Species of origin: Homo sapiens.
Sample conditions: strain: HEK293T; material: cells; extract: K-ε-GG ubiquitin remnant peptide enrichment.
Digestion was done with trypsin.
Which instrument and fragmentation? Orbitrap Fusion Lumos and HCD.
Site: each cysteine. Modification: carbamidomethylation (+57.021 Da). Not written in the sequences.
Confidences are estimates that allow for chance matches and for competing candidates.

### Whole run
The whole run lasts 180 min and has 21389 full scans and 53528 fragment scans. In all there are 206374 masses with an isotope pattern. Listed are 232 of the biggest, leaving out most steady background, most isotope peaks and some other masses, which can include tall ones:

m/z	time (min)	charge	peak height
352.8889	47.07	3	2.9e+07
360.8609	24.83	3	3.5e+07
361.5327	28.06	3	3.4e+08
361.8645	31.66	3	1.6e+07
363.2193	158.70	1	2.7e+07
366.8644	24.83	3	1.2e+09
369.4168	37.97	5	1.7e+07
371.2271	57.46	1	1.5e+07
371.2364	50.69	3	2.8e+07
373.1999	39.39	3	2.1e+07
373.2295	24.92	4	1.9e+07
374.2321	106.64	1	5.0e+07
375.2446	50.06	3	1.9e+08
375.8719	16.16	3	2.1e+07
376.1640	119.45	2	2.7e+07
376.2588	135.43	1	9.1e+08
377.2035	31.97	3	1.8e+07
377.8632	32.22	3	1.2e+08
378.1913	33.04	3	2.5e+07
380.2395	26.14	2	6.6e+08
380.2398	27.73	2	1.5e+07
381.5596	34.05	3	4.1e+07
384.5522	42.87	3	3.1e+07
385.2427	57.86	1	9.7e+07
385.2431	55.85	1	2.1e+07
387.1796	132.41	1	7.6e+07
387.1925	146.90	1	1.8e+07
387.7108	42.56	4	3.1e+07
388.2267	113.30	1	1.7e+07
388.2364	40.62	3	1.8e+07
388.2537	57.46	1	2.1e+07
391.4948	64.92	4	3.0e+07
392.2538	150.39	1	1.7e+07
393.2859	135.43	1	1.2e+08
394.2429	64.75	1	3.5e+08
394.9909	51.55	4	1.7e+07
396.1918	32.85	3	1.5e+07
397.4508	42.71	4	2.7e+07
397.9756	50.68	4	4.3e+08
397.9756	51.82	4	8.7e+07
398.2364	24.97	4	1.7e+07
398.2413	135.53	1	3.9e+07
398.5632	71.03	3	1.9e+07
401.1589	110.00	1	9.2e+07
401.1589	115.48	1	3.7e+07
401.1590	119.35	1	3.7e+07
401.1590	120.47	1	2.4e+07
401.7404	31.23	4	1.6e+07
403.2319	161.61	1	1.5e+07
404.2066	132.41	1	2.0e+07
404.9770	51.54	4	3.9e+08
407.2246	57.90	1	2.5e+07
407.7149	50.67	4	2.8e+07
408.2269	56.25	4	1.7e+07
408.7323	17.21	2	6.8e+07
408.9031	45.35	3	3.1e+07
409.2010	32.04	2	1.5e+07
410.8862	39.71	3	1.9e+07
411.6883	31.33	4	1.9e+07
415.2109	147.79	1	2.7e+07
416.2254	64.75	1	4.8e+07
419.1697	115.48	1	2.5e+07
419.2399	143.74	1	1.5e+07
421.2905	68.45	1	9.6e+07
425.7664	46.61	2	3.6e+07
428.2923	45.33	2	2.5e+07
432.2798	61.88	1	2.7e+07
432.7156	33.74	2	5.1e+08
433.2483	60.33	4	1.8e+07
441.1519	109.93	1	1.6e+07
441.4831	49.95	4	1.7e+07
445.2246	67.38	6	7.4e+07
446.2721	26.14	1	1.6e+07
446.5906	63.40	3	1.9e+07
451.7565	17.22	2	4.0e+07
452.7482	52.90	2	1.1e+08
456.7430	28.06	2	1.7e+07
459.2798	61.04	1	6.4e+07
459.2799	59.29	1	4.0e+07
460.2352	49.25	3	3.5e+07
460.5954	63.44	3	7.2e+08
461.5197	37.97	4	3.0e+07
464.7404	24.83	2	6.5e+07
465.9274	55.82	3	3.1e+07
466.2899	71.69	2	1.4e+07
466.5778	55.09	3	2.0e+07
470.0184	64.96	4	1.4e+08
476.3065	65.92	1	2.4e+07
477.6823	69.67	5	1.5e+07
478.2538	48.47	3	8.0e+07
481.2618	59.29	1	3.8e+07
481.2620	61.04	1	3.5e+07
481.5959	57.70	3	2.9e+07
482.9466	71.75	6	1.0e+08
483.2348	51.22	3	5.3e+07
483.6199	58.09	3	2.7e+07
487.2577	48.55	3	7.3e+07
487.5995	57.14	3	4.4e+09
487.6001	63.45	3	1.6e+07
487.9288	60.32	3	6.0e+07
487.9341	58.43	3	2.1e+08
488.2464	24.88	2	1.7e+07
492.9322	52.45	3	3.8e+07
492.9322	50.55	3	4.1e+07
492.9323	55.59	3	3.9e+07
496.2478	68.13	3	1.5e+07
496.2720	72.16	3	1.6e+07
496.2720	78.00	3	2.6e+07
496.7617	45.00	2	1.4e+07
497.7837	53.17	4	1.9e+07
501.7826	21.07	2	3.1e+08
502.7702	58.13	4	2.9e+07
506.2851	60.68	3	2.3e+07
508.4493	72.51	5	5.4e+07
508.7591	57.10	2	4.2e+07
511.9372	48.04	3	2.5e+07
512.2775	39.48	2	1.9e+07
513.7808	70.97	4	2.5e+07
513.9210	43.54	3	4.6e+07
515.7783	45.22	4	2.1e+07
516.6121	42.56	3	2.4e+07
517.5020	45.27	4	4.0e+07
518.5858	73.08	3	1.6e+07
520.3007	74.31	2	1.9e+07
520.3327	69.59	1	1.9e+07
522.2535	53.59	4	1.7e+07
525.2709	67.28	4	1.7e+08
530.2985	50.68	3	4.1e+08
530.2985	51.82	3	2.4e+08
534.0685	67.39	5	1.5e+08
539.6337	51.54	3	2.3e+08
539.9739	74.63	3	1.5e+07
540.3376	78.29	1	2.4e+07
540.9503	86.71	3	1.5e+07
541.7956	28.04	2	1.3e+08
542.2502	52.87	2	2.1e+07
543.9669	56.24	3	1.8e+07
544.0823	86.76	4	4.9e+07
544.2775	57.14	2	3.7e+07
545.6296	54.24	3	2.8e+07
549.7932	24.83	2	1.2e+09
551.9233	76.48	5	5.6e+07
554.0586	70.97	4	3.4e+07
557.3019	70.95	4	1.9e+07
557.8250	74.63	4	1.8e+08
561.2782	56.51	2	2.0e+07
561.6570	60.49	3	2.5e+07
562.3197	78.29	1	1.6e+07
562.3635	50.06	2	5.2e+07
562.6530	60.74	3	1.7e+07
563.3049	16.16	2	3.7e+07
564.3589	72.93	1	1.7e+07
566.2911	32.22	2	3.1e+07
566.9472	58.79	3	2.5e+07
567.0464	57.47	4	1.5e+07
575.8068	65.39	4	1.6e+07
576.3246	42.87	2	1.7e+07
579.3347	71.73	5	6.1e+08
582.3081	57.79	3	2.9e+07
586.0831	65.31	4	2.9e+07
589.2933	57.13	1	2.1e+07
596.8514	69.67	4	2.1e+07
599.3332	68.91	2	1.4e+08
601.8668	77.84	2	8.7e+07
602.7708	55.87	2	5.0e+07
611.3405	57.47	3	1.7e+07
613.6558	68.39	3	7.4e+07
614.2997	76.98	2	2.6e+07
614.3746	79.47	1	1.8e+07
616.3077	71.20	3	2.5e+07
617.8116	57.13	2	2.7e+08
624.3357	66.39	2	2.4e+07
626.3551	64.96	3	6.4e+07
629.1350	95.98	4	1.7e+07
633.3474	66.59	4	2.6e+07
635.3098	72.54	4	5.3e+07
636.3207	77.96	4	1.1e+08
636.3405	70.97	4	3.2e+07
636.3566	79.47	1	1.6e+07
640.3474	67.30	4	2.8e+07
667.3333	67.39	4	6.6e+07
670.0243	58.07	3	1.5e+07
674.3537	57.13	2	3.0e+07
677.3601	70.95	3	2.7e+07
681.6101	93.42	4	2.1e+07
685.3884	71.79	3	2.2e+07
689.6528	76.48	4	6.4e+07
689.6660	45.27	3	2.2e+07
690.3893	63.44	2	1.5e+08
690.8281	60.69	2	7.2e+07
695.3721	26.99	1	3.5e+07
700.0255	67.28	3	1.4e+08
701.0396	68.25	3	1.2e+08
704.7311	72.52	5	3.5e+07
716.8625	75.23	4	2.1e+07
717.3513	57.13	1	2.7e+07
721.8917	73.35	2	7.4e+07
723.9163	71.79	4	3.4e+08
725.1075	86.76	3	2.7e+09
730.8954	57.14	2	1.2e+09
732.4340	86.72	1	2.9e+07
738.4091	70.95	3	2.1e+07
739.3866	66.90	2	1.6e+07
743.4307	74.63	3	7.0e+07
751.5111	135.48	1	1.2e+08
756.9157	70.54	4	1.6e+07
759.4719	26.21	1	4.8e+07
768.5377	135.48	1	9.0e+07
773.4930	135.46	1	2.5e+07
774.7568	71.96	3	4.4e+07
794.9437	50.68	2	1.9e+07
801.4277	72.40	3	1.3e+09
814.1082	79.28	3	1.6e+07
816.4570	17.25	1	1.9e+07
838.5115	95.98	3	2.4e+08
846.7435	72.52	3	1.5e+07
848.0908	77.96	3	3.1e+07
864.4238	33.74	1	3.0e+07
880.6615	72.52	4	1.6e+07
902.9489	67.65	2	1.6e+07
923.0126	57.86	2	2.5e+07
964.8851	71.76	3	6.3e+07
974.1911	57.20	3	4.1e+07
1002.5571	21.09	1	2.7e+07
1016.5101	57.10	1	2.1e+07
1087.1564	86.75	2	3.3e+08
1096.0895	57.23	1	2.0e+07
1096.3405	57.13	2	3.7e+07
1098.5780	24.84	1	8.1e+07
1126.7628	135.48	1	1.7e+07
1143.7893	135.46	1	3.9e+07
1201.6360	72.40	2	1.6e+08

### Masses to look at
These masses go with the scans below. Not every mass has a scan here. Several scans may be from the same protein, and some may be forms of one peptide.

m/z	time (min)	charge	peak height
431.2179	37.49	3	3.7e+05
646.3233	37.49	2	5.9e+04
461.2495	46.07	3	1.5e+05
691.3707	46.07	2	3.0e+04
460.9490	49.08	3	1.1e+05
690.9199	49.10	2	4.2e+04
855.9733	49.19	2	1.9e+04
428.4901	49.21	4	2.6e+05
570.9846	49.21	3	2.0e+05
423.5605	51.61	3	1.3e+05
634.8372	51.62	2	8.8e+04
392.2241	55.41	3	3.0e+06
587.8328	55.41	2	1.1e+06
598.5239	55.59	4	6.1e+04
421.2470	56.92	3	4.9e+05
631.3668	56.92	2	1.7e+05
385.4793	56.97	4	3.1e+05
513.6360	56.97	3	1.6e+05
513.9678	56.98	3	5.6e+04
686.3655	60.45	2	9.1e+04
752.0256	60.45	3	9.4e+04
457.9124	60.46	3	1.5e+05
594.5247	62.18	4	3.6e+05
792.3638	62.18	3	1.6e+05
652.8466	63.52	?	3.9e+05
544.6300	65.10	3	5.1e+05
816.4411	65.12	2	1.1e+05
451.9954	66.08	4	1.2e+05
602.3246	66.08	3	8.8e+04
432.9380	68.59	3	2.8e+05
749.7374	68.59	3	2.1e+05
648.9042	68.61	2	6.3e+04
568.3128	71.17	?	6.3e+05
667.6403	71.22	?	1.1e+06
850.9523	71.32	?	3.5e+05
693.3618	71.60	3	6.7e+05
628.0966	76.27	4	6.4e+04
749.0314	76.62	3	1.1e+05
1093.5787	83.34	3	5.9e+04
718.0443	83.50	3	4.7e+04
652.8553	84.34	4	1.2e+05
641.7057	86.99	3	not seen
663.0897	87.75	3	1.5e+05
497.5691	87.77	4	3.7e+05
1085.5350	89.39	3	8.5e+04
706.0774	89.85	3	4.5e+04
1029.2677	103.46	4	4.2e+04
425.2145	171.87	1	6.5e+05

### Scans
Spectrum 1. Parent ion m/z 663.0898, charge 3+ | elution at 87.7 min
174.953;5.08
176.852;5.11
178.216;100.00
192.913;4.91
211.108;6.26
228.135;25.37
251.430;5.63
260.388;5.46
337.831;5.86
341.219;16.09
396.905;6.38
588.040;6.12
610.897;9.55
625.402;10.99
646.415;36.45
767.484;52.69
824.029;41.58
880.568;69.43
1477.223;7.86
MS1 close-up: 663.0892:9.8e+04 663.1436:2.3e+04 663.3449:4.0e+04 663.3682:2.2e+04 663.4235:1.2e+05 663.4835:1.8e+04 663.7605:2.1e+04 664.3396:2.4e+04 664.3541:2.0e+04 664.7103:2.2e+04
Possible peptides:
#1 VQLIK[GG]ALLALPIRPATR (prob. 90%)
Identified fragments: 211.108 is b2-NH3, 228.135 is b2, 341.219 is b3, 610.897 is y11++, 646.415 is y12++, 767.484 is b6, 824.029 is y14++, 880.568 is b7

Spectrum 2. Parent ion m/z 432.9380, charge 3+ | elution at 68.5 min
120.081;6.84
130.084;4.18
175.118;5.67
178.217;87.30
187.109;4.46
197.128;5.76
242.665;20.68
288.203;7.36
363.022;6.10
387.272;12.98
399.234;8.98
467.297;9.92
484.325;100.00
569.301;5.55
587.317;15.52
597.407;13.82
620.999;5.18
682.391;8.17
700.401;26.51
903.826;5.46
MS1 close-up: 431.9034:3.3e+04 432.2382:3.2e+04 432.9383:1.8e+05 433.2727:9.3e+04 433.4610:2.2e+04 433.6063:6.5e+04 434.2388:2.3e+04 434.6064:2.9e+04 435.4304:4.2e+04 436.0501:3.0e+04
Possible peptides:
#1 K[GG]GVTSILPVLR (prob. 99%)
Identified fragments: 175.118 is y1, 197.128 is internal PV, 242.665 is y4++, 288.203 is y2, 387.272 is y3, 399.234 is b3, 467.297 is y4-NH3, 484.325 is y4, 569.301 is b5-H2O, 587.317 is b5, 597.407 is y5, 682.391 is b6-H2O, 700.401 is b6

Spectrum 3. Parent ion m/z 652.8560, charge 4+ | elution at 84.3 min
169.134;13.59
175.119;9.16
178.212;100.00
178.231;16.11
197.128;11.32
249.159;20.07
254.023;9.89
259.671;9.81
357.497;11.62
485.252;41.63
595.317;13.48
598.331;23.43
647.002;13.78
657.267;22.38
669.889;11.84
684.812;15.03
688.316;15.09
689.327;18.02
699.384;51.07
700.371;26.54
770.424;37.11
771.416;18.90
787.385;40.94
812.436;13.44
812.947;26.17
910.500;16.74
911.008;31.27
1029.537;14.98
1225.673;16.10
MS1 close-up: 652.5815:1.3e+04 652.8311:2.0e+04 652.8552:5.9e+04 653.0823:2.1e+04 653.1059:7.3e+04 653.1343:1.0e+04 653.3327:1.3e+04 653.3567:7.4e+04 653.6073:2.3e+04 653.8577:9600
Possible peptides:
#1 SLKDEDVLQK[GG]LPVGTTATLYFR (prob. 90%)
Identified fragments: 169.134 is internal PV-CO, 175.119 is y1, 197.128 is internal PV, 485.252 is y3, 598.331 is y4, 688.316 is b6, 699.384 is y5, 770.424 is y6, 787.385 is b7, 1029.537 is y9

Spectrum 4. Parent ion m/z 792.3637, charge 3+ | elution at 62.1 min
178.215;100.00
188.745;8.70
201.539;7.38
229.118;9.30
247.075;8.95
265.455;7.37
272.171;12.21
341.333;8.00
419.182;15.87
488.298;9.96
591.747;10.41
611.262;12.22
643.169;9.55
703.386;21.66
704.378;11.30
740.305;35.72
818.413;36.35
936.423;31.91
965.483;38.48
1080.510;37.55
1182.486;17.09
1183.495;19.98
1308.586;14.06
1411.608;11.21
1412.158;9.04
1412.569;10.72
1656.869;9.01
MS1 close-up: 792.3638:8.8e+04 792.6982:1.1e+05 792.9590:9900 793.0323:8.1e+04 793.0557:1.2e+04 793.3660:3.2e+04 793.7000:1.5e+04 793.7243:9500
Possible peptides:
#1 IACHEEPVMDLDFDSQK[GG]AR (prob. 99%)
Identified fragments: 229.118 is internal DL, 247.075 is internal MD, 419.182 is b7++, 488.298 is y3, 591.747 is b10++, 611.262 is b5, 703.386 is y5, 740.305 is b6, 818.413 is y6, 936.423 is b8, 965.483 is y7, 1080.510 is y8, 1182.486 is b10, 1183.495 is b10 13C

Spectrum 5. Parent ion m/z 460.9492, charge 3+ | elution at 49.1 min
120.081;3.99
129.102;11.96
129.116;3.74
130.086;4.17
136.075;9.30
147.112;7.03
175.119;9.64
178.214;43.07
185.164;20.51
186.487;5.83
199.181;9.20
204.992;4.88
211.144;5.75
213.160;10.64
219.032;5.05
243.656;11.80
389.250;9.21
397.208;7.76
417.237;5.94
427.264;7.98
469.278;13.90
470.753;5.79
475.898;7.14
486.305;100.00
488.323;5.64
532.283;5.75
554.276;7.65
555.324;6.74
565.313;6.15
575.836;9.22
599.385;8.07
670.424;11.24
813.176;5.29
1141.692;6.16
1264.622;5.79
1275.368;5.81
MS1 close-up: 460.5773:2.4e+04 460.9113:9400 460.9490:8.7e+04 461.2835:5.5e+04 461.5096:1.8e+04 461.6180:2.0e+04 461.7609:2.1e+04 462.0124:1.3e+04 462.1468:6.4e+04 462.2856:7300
Possible peptides:
#1 IVQQK[GG]ALPLTR (prob. 99%)
Identified fragments: 175.119 is y1, 185.164 is a2, 211.144 is internal LP, 213.160 is b2, 243.656 is y4++, 389.250 is y3, 427.264 is internal K[GG]AL, 469.278 is b4, 486.305 is y4, 555.324 is internal QK[GG]AL, 575.836 is y9-H2O++, 599.385 is y5, 670.424 is y6

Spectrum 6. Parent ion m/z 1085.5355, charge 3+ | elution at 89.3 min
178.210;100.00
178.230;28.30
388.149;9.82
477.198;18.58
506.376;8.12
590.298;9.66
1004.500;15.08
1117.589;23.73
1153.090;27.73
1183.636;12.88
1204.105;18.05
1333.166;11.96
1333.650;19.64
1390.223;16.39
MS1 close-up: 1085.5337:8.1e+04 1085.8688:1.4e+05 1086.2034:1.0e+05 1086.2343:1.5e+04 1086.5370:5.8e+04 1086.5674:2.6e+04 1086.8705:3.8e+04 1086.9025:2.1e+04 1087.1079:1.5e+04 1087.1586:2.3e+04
Possible peptides:
#1 EEFAIMQTPAGELYDK[GG]SIIQSAQQDSIK (prob. 60%)
#2 something else (prob. 40%)
Identified fragments: 388.149 is b3-H2O, 477.198 is b4, 1004.500 is y9, 1117.589 is y10, 1153.090 is y20++, 1333.166 is b23++

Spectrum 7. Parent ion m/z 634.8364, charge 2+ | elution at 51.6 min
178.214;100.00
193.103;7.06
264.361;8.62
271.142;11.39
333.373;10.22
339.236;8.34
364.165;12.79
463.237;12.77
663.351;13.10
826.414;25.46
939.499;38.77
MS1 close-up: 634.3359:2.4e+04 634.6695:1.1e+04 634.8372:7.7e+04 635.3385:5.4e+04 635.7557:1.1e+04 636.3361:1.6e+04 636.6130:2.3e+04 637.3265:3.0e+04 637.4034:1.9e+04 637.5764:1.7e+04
Possible peptides:
#1 SK[GG]LYSIVCGK (prob. 99%)
Identified fragments: 364.165 is y3, 463.237 is y4, 663.351 is y6, 826.414 is y7, 939.499 is y8

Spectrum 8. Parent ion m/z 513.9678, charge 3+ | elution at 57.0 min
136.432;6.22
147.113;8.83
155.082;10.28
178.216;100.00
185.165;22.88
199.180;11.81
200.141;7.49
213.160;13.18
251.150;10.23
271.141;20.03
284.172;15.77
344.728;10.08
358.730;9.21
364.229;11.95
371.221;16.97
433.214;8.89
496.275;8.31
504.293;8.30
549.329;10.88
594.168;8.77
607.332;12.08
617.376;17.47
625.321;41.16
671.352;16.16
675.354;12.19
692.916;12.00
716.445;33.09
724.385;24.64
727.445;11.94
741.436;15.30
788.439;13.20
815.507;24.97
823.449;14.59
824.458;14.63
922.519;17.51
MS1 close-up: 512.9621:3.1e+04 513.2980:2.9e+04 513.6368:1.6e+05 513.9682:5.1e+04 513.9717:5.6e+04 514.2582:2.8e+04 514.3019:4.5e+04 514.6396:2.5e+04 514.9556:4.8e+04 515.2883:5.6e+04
Possible peptides:
#1 GPVLHIVVVGFHHK selected as M+1 (prob. 90%)
Identified fragments: 147.113 is y1, 155.082 is b2, 185.165 is internal VL-CO, 213.160 is internal VL, 251.150 is internal LH, 284.172 is y2, 358.730 is b7++, 504.293 is b5, 617.376 is b6, 625.321 is y5, 692.916 is y12++, 716.445 is b7, 724.385 is y6, 741.436 is y13++, 815.507 is b8, 823.449 is y7, 824.458 is y7 13C, 922.519 is y8

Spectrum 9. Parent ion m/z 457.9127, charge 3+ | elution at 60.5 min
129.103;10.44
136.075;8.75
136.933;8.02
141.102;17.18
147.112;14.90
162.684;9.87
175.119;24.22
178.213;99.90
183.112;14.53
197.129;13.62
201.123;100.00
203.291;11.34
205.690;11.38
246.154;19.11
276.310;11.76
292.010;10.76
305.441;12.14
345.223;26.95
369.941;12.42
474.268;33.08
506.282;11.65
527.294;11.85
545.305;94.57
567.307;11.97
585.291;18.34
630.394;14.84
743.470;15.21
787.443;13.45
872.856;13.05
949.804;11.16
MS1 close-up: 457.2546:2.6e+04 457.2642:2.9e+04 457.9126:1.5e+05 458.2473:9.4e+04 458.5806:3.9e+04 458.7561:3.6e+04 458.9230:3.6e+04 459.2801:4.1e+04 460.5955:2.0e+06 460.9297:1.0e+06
Possible peptides:
#1 DLENLK[GG]AEVAR (prob. 99%)
Identified fragments: 175.119 is y1, 201.123 is a2, 246.154 is y2, 345.223 is y3, 474.268 is y4, 527.294 is y5-H2O, 545.305 is y5, 585.291 is b5, 787.443 is y6

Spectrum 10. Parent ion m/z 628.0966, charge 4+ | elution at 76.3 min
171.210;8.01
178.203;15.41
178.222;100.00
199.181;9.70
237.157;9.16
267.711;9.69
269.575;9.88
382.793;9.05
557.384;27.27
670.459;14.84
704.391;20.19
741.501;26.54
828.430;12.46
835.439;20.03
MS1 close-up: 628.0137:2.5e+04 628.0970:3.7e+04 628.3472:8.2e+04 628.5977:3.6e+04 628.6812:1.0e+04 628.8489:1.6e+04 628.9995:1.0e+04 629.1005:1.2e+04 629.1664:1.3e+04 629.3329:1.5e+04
Possible peptides:
#1 EGVLTGSPEQKEEAAK[GG]ALGLVIR (prob. 35%)
#2 EGVLTGSPEQK[GG]EEAAKALGLVIR (prob. 20%)
#3 something else (prob. 45%)
The fragments leave the site open.
Identified fragments (best match): 557.384 is y5, 670.459 is y6, 704.391 is y19+++, 741.501 is y7

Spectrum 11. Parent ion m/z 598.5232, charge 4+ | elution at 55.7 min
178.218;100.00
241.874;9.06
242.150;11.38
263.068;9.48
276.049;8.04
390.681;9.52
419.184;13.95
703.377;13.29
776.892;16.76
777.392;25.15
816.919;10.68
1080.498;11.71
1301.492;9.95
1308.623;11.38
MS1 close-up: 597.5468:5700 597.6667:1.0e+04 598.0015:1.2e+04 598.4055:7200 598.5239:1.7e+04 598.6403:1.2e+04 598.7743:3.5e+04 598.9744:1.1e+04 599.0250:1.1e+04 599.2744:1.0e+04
Compared with scan 4, this peptide measures about 15.99 Da heavier. Recurring here: scan 4's b7++, y5 and y8.
Possible peptides:
#1 IACHEEPVM[Oxidation]DLDFDSQK[GG]AR (prob. 60%)
#2 something else (prob. 40%)
Identified fragments: 419.184 is b7++, 703.377 is y5, 1080.498 is y8, 1308.623 is y10

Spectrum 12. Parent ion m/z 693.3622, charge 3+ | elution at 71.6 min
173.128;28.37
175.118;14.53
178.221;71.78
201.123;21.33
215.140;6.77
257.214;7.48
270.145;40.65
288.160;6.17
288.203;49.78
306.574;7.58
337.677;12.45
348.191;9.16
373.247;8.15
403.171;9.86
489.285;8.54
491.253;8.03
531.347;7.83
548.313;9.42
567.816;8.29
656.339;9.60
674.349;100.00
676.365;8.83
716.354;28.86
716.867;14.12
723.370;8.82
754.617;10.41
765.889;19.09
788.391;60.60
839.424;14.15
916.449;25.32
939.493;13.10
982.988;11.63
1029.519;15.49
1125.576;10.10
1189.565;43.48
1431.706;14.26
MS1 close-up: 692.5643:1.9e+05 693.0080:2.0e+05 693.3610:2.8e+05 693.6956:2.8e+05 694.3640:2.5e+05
Possible peptides:
#1 LSSLFVK[GG]CLQNPSSDIR (prob. 99%)
Identified fragments: 173.128 is a2, 175.118 is y1, 201.123 is b2, 270.145 is b3-H2O, 288.203 is y2, 337.677 is y6++, 348.191 is internal SLF, 489.285 is internal FVK[GG], 548.313 is b5, 656.339 is y6-H2O, 674.349 is y6, 716.354 is y11++, 765.889 is y12++, 788.391 is y7, 839.424 is y13++, 916.449 is y8, 982.988 is y16++, 1189.565 is y10, 1431.706 is y11

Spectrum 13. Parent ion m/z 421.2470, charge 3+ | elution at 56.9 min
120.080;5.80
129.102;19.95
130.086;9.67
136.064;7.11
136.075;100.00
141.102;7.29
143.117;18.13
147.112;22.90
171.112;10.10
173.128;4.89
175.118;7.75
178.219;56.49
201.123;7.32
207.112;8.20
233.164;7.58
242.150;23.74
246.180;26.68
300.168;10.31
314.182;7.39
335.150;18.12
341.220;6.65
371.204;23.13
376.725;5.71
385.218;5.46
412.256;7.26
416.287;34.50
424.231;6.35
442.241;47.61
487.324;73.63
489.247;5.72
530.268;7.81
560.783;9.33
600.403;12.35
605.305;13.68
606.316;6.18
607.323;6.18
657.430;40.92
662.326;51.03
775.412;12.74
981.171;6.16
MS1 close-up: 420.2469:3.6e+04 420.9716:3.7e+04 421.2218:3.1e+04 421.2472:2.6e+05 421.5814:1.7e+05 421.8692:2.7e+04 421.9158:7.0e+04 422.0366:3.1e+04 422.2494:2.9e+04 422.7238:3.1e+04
Possible peptides:
#1 K[GG]GAAYGLAGLVK (prob. 99%)
Identified fragments: 129.102 is y1-H2O, 130.086 is y1-NH3, 136.075 is imm Y, 143.117 is internal GL-CO, 147.112 is y1, 171.112 is internal GL, 242.150 is internal GLA, 246.180 is y2, 300.168 is b2, 341.220 is internal AGLV, 371.204 is b3, 416.287 is y4, 424.231 is b4-H2O, 442.241 is b4, 487.324 is y5, 600.403 is y6, 605.305 is b5, 657.430 is y7, 662.326 is b6, 775.412 is b7

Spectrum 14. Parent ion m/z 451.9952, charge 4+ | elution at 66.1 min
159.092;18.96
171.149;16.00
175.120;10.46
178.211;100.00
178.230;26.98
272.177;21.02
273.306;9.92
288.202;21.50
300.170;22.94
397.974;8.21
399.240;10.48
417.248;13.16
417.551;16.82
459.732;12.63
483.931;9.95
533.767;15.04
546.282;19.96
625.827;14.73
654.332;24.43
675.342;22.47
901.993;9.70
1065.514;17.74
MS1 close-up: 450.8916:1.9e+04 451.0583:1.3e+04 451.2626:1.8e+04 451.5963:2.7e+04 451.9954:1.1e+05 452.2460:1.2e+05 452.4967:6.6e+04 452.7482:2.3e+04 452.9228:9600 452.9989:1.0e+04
Possible peptides:
#1 LWVVK[GG]FDKEEEIR (prob. 90%)
#2 LWVVKFDK[GG]EEEIR (prob. 5%)
The fragments leave the site open.
Identified fragments (best match): 159.092 is imm W, 175.120 is y1, 272.177 is a2, 288.202 is y2, 300.170 is b2, 399.240 is b3, 417.248 is y3, 459.732 is y7++, 546.282 is y4, 654.332 is y9++, 675.342 is y5, 1065.514 is y8

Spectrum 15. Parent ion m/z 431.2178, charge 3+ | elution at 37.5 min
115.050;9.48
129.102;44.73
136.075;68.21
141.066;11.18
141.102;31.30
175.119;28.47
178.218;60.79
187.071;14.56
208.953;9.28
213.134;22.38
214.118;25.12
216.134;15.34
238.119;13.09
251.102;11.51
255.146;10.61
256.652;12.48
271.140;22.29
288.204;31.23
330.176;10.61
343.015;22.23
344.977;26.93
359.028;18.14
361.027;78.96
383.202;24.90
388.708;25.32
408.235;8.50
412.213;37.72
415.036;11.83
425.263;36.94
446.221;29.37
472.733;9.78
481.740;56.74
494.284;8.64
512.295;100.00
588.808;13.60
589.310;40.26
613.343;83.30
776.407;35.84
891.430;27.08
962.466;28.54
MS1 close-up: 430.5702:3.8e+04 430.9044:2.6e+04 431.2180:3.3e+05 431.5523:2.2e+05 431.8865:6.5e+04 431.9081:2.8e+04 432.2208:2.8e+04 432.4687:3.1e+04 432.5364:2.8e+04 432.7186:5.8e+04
Possible peptides:
#1 SK[GG]ADYTSHLR (prob. 99%)
Identified fragments: 136.075 is imm Y, 175.119 is y1, 187.071 is internal AD, 213.134 is y3++, 256.652 is y4++, 288.204 is y2, 330.176 is b2, 383.202 is b3-H2O, 388.708 is y6++, 408.235 is y3-NH3, 425.263 is y3, 446.221 is y7++, 472.733 is y8-H2O++, 481.740 is y8++, 494.284 is y4-H2O, 512.295 is y4, 613.343 is y5, 776.407 is y6, 891.430 is y7, 962.466 is y8

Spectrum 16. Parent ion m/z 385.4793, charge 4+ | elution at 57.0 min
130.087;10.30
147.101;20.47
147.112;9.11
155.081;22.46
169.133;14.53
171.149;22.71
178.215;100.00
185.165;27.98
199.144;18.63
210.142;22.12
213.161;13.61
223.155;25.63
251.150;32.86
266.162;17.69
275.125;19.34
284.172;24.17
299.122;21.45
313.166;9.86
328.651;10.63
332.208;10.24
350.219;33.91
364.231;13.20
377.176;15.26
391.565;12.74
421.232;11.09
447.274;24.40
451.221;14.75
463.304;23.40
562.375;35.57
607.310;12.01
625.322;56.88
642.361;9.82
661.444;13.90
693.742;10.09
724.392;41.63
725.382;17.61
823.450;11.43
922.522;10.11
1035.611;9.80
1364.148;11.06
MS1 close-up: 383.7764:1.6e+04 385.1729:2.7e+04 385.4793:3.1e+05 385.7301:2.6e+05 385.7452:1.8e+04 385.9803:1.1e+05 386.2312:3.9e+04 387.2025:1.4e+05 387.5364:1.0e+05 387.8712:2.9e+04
Possible peptides:
#1 GPVLHIVVVGFHHK (prob. 99%)
Identified fragments: 130.087 is y1-NH3, 147.112 is y1, 155.081 is b2, 266.162 is y2-H2O, 284.172 is y2, 313.166 is y5++, 350.219 is internal VLH, 391.565 is y10+++, 421.232 is y3, 447.274 is internal PVLH, 463.304 is internal VLHI, 625.322 is y5, 724.392 is y6, 823.450 is y7, 922.522 is y8, 1035.611 is y9

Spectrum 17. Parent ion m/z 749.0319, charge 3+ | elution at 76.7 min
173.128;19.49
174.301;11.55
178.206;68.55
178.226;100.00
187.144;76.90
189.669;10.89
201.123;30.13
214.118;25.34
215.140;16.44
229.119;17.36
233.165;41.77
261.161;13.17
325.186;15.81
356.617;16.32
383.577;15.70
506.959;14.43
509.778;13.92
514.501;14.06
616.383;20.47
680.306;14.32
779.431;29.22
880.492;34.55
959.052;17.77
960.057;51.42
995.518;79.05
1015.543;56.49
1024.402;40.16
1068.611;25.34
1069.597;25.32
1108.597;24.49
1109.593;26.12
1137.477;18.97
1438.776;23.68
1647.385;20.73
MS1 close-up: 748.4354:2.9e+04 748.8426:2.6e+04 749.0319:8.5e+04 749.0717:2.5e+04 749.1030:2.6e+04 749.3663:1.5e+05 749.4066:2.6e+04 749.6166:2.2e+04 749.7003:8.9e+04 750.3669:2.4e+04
Possible peptides:
#1 FIGDQSCTDILDTYNK[GG]IK (prob. 90%)
Identified fragments: 233.165 is a2, 261.161 is b2, 616.383 is y4, 779.431 is y5, 880.492 is y6, 995.518 is y7, 1024.402 is b9, 1108.597 is y8, 1109.593 is y8 13C, 1137.477 is b10

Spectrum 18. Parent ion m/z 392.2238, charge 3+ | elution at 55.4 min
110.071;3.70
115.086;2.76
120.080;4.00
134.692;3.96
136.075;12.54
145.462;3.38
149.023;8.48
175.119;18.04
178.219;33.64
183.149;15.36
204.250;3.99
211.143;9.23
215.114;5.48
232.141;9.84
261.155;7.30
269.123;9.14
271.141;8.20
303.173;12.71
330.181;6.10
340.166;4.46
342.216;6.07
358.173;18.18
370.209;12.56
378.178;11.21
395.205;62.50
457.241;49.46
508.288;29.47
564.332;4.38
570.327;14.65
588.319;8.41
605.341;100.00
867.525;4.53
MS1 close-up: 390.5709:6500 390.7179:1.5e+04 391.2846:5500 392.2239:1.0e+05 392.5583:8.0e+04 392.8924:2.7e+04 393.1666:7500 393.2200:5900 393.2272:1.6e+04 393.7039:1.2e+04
Possible peptides:
#1 DK[GG]VIPLYGR (prob. 99%)
Identified fragments: 136.075 is imm Y, 175.119 is y1, 183.149 is internal IP-CO, 211.143 is internal IP, 215.114 is y2-NH3, 232.141 is y2, 303.173 is y5++, 330.181 is a2, 342.216 is internal K[GG]V, 358.173 is b2, 378.178 is y3-NH3, 395.205 is y3, 457.241 is b3, 508.288 is y4, 570.327 is b4, 588.319 is y5-NH3, 605.341 is y5

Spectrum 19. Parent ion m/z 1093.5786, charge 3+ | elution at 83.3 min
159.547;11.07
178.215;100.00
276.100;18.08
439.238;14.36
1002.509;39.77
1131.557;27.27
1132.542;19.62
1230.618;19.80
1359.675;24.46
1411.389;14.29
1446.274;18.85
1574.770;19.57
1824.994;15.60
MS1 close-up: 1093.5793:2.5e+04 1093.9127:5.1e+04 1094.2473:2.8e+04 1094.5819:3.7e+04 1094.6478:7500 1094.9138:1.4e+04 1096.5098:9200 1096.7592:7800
Possible peptides:
#1 GGM[Oxidation]QIFVKTLTGK[GG]TITLEVEPSDTIENVK (prob. 30%)
#2 GGM[Oxidation]QIFVK[GG]TLTGKTITLEVEPSDTIENVK (prob. 30%)
#3 something else (prob. 40%)
The fragments leave the site open.
Identified fragments (best match): 439.238 is b8++, 1002.509 is y9, 1131.557 is y10, 1230.618 is y11, 1359.675 is y12

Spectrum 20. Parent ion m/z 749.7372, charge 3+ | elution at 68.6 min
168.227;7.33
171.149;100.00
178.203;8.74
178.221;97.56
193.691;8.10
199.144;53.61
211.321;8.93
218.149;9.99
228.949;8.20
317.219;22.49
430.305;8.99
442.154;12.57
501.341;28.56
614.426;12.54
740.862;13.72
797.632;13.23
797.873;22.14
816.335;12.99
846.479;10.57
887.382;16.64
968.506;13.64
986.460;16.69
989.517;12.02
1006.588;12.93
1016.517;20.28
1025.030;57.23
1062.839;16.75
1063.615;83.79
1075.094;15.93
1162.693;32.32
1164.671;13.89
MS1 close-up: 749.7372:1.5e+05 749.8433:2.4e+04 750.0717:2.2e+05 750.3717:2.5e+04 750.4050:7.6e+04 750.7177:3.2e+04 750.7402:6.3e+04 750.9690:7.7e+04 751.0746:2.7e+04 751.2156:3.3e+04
Possible peptides:
#1 VVAN[Deamidated]GDTANK[GG]VGTYQLAIVAK (prob. 75%)
#2 VVANGDTAN[Deamidated]K[GG]VGTYQLAIVAK (prob. 15%)
Identified fragments (best match): 171.149 is a2, 199.144 is b2, 218.149 is y2, 317.219 is y3, 430.305 is y4, 501.341 is y5, 614.426 is y6, 989.517 is y18++, 1006.588 is y9, 1016.517 is y19-NH3++, 1025.030 is y19++, 1063.615 is y10, 1162.693 is y11

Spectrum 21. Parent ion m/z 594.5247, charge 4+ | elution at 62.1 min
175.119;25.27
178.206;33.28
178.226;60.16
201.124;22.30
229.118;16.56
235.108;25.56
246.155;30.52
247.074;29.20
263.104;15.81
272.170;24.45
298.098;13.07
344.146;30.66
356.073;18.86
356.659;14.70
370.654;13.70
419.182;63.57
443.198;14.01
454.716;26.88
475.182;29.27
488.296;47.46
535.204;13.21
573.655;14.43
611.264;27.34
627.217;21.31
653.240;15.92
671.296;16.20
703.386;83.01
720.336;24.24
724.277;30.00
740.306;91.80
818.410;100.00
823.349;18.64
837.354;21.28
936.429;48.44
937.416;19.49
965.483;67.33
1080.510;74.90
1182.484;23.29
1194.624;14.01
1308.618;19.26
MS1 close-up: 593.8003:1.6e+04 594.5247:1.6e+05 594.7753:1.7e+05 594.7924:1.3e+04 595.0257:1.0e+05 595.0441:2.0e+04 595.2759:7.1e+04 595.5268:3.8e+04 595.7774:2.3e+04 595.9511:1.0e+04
Same neutral mass as scan 4, in a different charge state and at about the same time. Shared peaks include scan 4's b7++, b8, b10, y3, y5, y6, y7 and y8.
Possible peptides:
#1 IACHEEPVMDLDFDSQK[GG]AR (prob. 99%)
Identified fragments: 175.119 is y1, 201.124 is internal DL-CO, 229.118 is internal DL, 235.108 is internal DF-CO, 246.155 is y2, 247.074 is internal MD, 263.104 is internal DF, 298.098 is internal CH, 344.146 is internal DLD, 370.654 is b6++, 419.182 is b7++, 443.198 is internal PVMD, 488.296 is y3, 611.264 is b5, 703.386 is y5, 720.336 is y11++, 740.306 is b6, 818.410 is y6, 837.354 is b7, 936.429 is b8, 965.483 is y7, 1080.510 is y8, 1182.484 is b10, 1308.618 is y10

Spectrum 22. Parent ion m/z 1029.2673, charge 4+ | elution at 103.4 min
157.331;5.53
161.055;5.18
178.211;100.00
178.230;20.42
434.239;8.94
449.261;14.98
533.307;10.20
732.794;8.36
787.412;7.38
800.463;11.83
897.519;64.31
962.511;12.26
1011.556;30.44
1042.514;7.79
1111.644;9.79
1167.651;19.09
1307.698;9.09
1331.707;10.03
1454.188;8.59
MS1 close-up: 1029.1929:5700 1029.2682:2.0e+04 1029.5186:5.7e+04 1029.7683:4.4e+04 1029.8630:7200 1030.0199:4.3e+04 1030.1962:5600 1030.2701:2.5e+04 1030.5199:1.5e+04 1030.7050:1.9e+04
Possible peptides:
#1 QEDKDDLDVTELTNEDLLDQLVK[GG]YGVNPGPIVGTTR (prob. 30%)
#2 QEDK[GG]DDLDVTELTNEDLLDQLVKYGVNPGPIVGTTR (prob. 30%)
#3 something else (prob. 40%)
The fragments leave the site open.
Identified fragments (best match): 434.239 is y4, 449.261 is y9++, 533.307 is y5, 800.463 is y8, 897.519 is y9, 1011.556 is y10, 1167.651 is y12

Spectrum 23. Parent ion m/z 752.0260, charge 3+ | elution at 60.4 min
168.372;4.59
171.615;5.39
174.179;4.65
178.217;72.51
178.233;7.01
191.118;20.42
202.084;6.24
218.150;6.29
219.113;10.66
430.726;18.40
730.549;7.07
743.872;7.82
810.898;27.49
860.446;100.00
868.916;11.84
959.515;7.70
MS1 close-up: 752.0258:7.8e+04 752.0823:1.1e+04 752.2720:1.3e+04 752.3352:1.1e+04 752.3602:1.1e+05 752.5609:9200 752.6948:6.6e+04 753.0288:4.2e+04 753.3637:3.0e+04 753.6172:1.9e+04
Possible peptides:
#1 AFNSVDPTFDNSVPSK[GG]SEAK (prob. 85%)
#2 something else (prob. 15%)
Identified fragments: 191.118 is a2, 202.084 is internal NS, 218.150 is y2, 219.113 is b2, 430.726 is y7++, 810.898 is y14++, 860.446 is y7, 959.515 is y8

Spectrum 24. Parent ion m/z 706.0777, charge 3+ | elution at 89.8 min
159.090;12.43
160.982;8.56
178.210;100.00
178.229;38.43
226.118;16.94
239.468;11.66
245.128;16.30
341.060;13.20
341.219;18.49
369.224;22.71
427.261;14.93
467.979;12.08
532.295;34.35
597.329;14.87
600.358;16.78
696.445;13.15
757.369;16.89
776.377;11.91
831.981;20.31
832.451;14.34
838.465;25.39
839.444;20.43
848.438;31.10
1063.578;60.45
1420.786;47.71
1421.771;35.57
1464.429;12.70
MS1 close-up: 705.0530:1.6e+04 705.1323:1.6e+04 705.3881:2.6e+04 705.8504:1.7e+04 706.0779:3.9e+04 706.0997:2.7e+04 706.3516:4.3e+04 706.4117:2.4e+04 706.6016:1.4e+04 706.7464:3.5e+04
Possible peptides:
#1 VGIALK[GG]PFLPQLQTTFTK (prob. 90%)
Identified fragments: 341.219 is b4, 532.295 is y9++, 597.329 is y5, 696.445 is b6, 838.465 is y7, 1063.578 is y9, 1420.786 is y12

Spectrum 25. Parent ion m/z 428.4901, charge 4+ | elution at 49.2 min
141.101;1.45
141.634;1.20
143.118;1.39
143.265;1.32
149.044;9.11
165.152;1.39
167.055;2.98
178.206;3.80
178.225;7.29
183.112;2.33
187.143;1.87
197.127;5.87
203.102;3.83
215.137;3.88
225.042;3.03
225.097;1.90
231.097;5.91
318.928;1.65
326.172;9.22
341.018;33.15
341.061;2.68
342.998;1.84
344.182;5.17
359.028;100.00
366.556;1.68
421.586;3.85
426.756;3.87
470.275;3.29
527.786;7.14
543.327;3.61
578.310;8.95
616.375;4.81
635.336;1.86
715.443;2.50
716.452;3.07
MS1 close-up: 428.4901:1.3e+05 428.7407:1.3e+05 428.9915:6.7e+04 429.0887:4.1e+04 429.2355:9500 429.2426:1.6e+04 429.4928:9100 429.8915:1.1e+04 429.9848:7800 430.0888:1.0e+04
Possible peptides:
#1 LTEVLTDSHVK[GG]VQK (prob. 95%)
Identified fragments: 187.143 is a2, 197.127 is b2-H2O, 215.137 is b2, 326.172 is b3-H2O, 344.182 is b3, 426.756 is y6++, 470.275 is y7++, 527.786 is y8++, 578.310 is y9++, 616.375 is y4, 715.443 is y5

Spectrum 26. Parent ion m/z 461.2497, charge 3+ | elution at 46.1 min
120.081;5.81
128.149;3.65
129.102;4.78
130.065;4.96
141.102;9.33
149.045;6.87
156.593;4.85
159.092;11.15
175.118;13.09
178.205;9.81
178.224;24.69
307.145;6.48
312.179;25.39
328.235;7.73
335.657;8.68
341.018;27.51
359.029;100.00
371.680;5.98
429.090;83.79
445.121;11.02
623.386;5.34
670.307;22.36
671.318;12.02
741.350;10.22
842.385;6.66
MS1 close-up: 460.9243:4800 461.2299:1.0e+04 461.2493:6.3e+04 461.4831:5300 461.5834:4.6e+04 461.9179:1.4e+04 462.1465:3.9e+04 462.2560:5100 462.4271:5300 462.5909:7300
Possible peptides:
#1 K[GG]ILATAGWDHR (prob. 99%)
Identified fragments: 156.593 is y2++, 159.092 is imm W, 175.118 is y1, 307.145 is y4++, 312.179 is y2, 328.235 is a2, 335.657 is y5++, 623.386 is b5-H2O, 670.307 is y5, 741.350 is y6, 842.385 is y7

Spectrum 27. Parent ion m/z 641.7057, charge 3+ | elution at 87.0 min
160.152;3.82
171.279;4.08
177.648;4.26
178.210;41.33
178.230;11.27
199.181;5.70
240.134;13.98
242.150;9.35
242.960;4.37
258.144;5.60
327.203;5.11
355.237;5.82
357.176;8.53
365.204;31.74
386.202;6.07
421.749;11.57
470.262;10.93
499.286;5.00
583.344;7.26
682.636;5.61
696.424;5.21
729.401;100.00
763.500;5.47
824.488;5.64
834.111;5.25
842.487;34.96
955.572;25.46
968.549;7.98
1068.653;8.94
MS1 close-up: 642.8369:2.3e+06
Possible peptides:
#1 GSLQILDQLLLPK[GG]QSR (prob. 90%)
Identified fragments: 240.134 is b3-H2O, 242.150 is internal LQ, 258.144 is b3, 355.237 is internal LQI, 357.176 is internal LDQ, 365.204 is y5++, 386.202 is b4, 421.749 is y6++, 470.262 is internal QILD, 499.286 is b5, 729.401 is y5, 824.488 is y6-H2O, 842.487 is y6, 955.572 is y7, 968.549 is b9, 1068.653 is y8

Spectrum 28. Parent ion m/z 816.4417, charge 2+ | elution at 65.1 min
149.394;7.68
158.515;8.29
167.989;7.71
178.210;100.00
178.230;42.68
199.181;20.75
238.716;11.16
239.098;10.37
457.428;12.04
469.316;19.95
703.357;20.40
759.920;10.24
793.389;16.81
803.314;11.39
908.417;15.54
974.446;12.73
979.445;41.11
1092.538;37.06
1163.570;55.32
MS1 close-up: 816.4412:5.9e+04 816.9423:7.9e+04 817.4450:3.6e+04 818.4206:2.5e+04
Possible peptides:
#1 ILK[GG]ALADENEFVR (prob. 99%)
Identified fragments: 199.181 is a2, 469.316 is b3, 703.357 is y11++, 793.389 is y6, 908.417 is y7, 979.445 is y8, 1092.538 is y9, 1163.570 is y10

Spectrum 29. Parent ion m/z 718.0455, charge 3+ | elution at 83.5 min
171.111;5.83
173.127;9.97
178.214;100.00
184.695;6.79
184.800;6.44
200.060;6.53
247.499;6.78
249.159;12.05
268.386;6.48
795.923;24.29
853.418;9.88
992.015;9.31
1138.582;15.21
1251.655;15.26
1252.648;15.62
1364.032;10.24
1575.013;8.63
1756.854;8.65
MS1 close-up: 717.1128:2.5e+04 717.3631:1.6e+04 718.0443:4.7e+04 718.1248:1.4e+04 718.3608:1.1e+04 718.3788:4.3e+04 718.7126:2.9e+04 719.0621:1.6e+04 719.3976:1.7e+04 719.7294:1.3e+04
Possible peptides:
#1 GIYIDPEILEK[GG]TGVAEYK (prob. 50%)
#2 GIYIDPEILEKTGVAEYK[GG] (prob. 10%)
#3 something else (prob. 40%)
The fragments leave the site open.
Identified fragments (best match): 171.111 is b2, 795.923 is y13++, 1138.582 is y9, 1251.655 is y10, 1252.648 is y10 13C

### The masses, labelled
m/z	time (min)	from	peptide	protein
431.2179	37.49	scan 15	SK[GG]ADYTSHLR	GCN1
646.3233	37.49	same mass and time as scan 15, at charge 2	SK[GG]ADYTSHLR	GCN1
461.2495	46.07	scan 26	K[GG]ILATAGWDHR	GNB1L
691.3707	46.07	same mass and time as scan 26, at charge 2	K[GG]ILATAGWDHR	GNB1L
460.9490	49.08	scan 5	IVQQK[GG]ALPLTR	NCAPD2
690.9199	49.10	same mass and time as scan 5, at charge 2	IVQQK[GG]ALPLTR	NCAPD2
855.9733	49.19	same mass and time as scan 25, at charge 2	LTEVLTDSHVK[GG]VQK	GCN1
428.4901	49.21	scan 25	LTEVLTDSHVK[GG]VQK	GCN1
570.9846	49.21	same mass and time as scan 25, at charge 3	LTEVLTDSHVK[GG]VQK	GCN1
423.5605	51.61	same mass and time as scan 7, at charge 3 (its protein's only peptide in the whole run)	SK[GG]LYSIVCGK	TNFRSF1A (rests on one peptide)
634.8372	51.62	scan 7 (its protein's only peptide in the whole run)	SK[GG]LYSIVCGK	TNFRSF1A (rests on one peptide)
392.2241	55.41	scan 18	DK[GG]VIPLYGR	RNF185
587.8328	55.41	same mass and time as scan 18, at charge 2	DK[GG]VIPLYGR	RNF185
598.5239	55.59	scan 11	IACHEEPVM[Oxidation]DLDFDSQK[GG]AR (uncertain)	GNB1L, if the peptide is right
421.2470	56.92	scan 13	K[GG]GAAYGLAGLVK	GCN1
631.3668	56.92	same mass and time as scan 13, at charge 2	K[GG]GAAYGLAGLVK	GCN1
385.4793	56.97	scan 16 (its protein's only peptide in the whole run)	GPVLHIVVVGFHHK	AVL9 (rests on one peptide)
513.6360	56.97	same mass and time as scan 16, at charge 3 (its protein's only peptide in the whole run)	GPVLHIVVVGFHHK	AVL9 (rests on one peptide)
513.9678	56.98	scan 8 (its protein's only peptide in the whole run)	GPVLHIVVVGFHHK selected as M+1	AVL9 (rests on one peptide)
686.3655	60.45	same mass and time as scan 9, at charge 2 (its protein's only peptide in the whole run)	DLENLK[GG]AEVAR	CLUH (rests on one peptide)
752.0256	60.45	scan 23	AFNSVDPTFDNSVPSK[GG]SEAK	DNAJC2
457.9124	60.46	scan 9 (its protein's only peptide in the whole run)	DLENLK[GG]AEVAR	CLUH (rests on one peptide)
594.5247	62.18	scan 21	IACHEEPVMDLDFDSQK[GG]AR	GNB1L
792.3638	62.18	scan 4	IACHEEPVMDLDFDSQK[GG]AR	GNB1L
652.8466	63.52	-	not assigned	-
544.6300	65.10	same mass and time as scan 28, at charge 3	ILK[GG]ALADENEFVR	GCN1
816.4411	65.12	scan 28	ILK[GG]ALADENEFVR	GCN1
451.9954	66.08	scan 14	LWVVK[GG]FDKEEEIR (site uncertain)	GCN1
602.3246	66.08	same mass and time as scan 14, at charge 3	LWVVK[GG]FDKEEEIR (site uncertain)	GCN1
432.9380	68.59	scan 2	K[GG]GVTSILPVLR	GCN1
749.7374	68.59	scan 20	VVAN[Deamidated]GDTANK[GG]VGTYQLAIVAK (uncertain)	MRI1
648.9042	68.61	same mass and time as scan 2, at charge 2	K[GG]GVTSILPVLR	GCN1
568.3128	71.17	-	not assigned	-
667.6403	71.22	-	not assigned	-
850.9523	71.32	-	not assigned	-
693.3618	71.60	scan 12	LSSLFVK[GG]CLQNPSSDIR	GCN1
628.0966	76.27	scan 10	EGVLTGSPEQKEEAAK[GG]ALGLVIR (only a guess)	GCN1, if the peptide is right
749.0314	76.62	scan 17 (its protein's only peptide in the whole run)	FIGDQSCTDILDTYNK[GG]IK	BRWD3 (rests on one peptide)
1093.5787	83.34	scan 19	GGM[Oxidation]QIFVKTLTGK[GG]TITLEVEPSDTIENVK (only a guess)	UBC (or a close relative), if the peptide is right
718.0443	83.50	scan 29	GIYIDPEILEK[GG]TGVAEYK (uncertain)	CENPI, if the peptide is right
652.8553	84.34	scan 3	SLKDEDVLQK[GG]LPVGTTATLYFR	TECR
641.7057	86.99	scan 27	GSLQILDQLLLPK[GG]QSR	MRI1
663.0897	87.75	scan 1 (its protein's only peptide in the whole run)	VQLIK[GG]ALLALPIRPATR	RTL8C (rests on one peptide)
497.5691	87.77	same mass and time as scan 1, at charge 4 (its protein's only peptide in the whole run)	VQLIK[GG]ALLALPIRPATR	RTL8C (rests on one peptide)
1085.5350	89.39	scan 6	EEFAIMQTPAGELYDK[GG]SIIQSAQQDSIK (uncertain)	GCN1, if the peptide is right
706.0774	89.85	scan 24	VGIALK[GG]PFLPQLQTTFTK	GCN1
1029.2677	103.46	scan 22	QEDKDDLDVTELTNEDLLDQLVK[GG]YGVNPGPIVGTTR (only a guess)	TMPO, if the peptide is right
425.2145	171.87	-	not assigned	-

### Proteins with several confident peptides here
- Scans 2, 12, 13, 14, 15, 24, 25 and 28: 8 peptides of Stalled ribosome sensor GCN1 (GCN1, Q92616). These scans cover residues 1130-1142, 1395-1406, 1543-1556, 1782-1794, 2182-2191, 2259-2269, 2337-2354 and 2551-2567 of its 2671 residues. Scans 6 and 10 may belong here too.
- Scans 4, 21 and 26: 2 peptides of Guanine nucleotide-binding protein subunit beta-like protein 1 (GNB1L, Q9BYB4). These scans cover residues 204-222 and 266-276 of its 327 residues. Scan 11 may belong here too.
- Scans 20 and 27: 2 peptides of Methylthioribose-1-phosphate isomerase (MRI1, Q9BV20). These scans cover residues 11-26 and 250-270 of its 369 residues.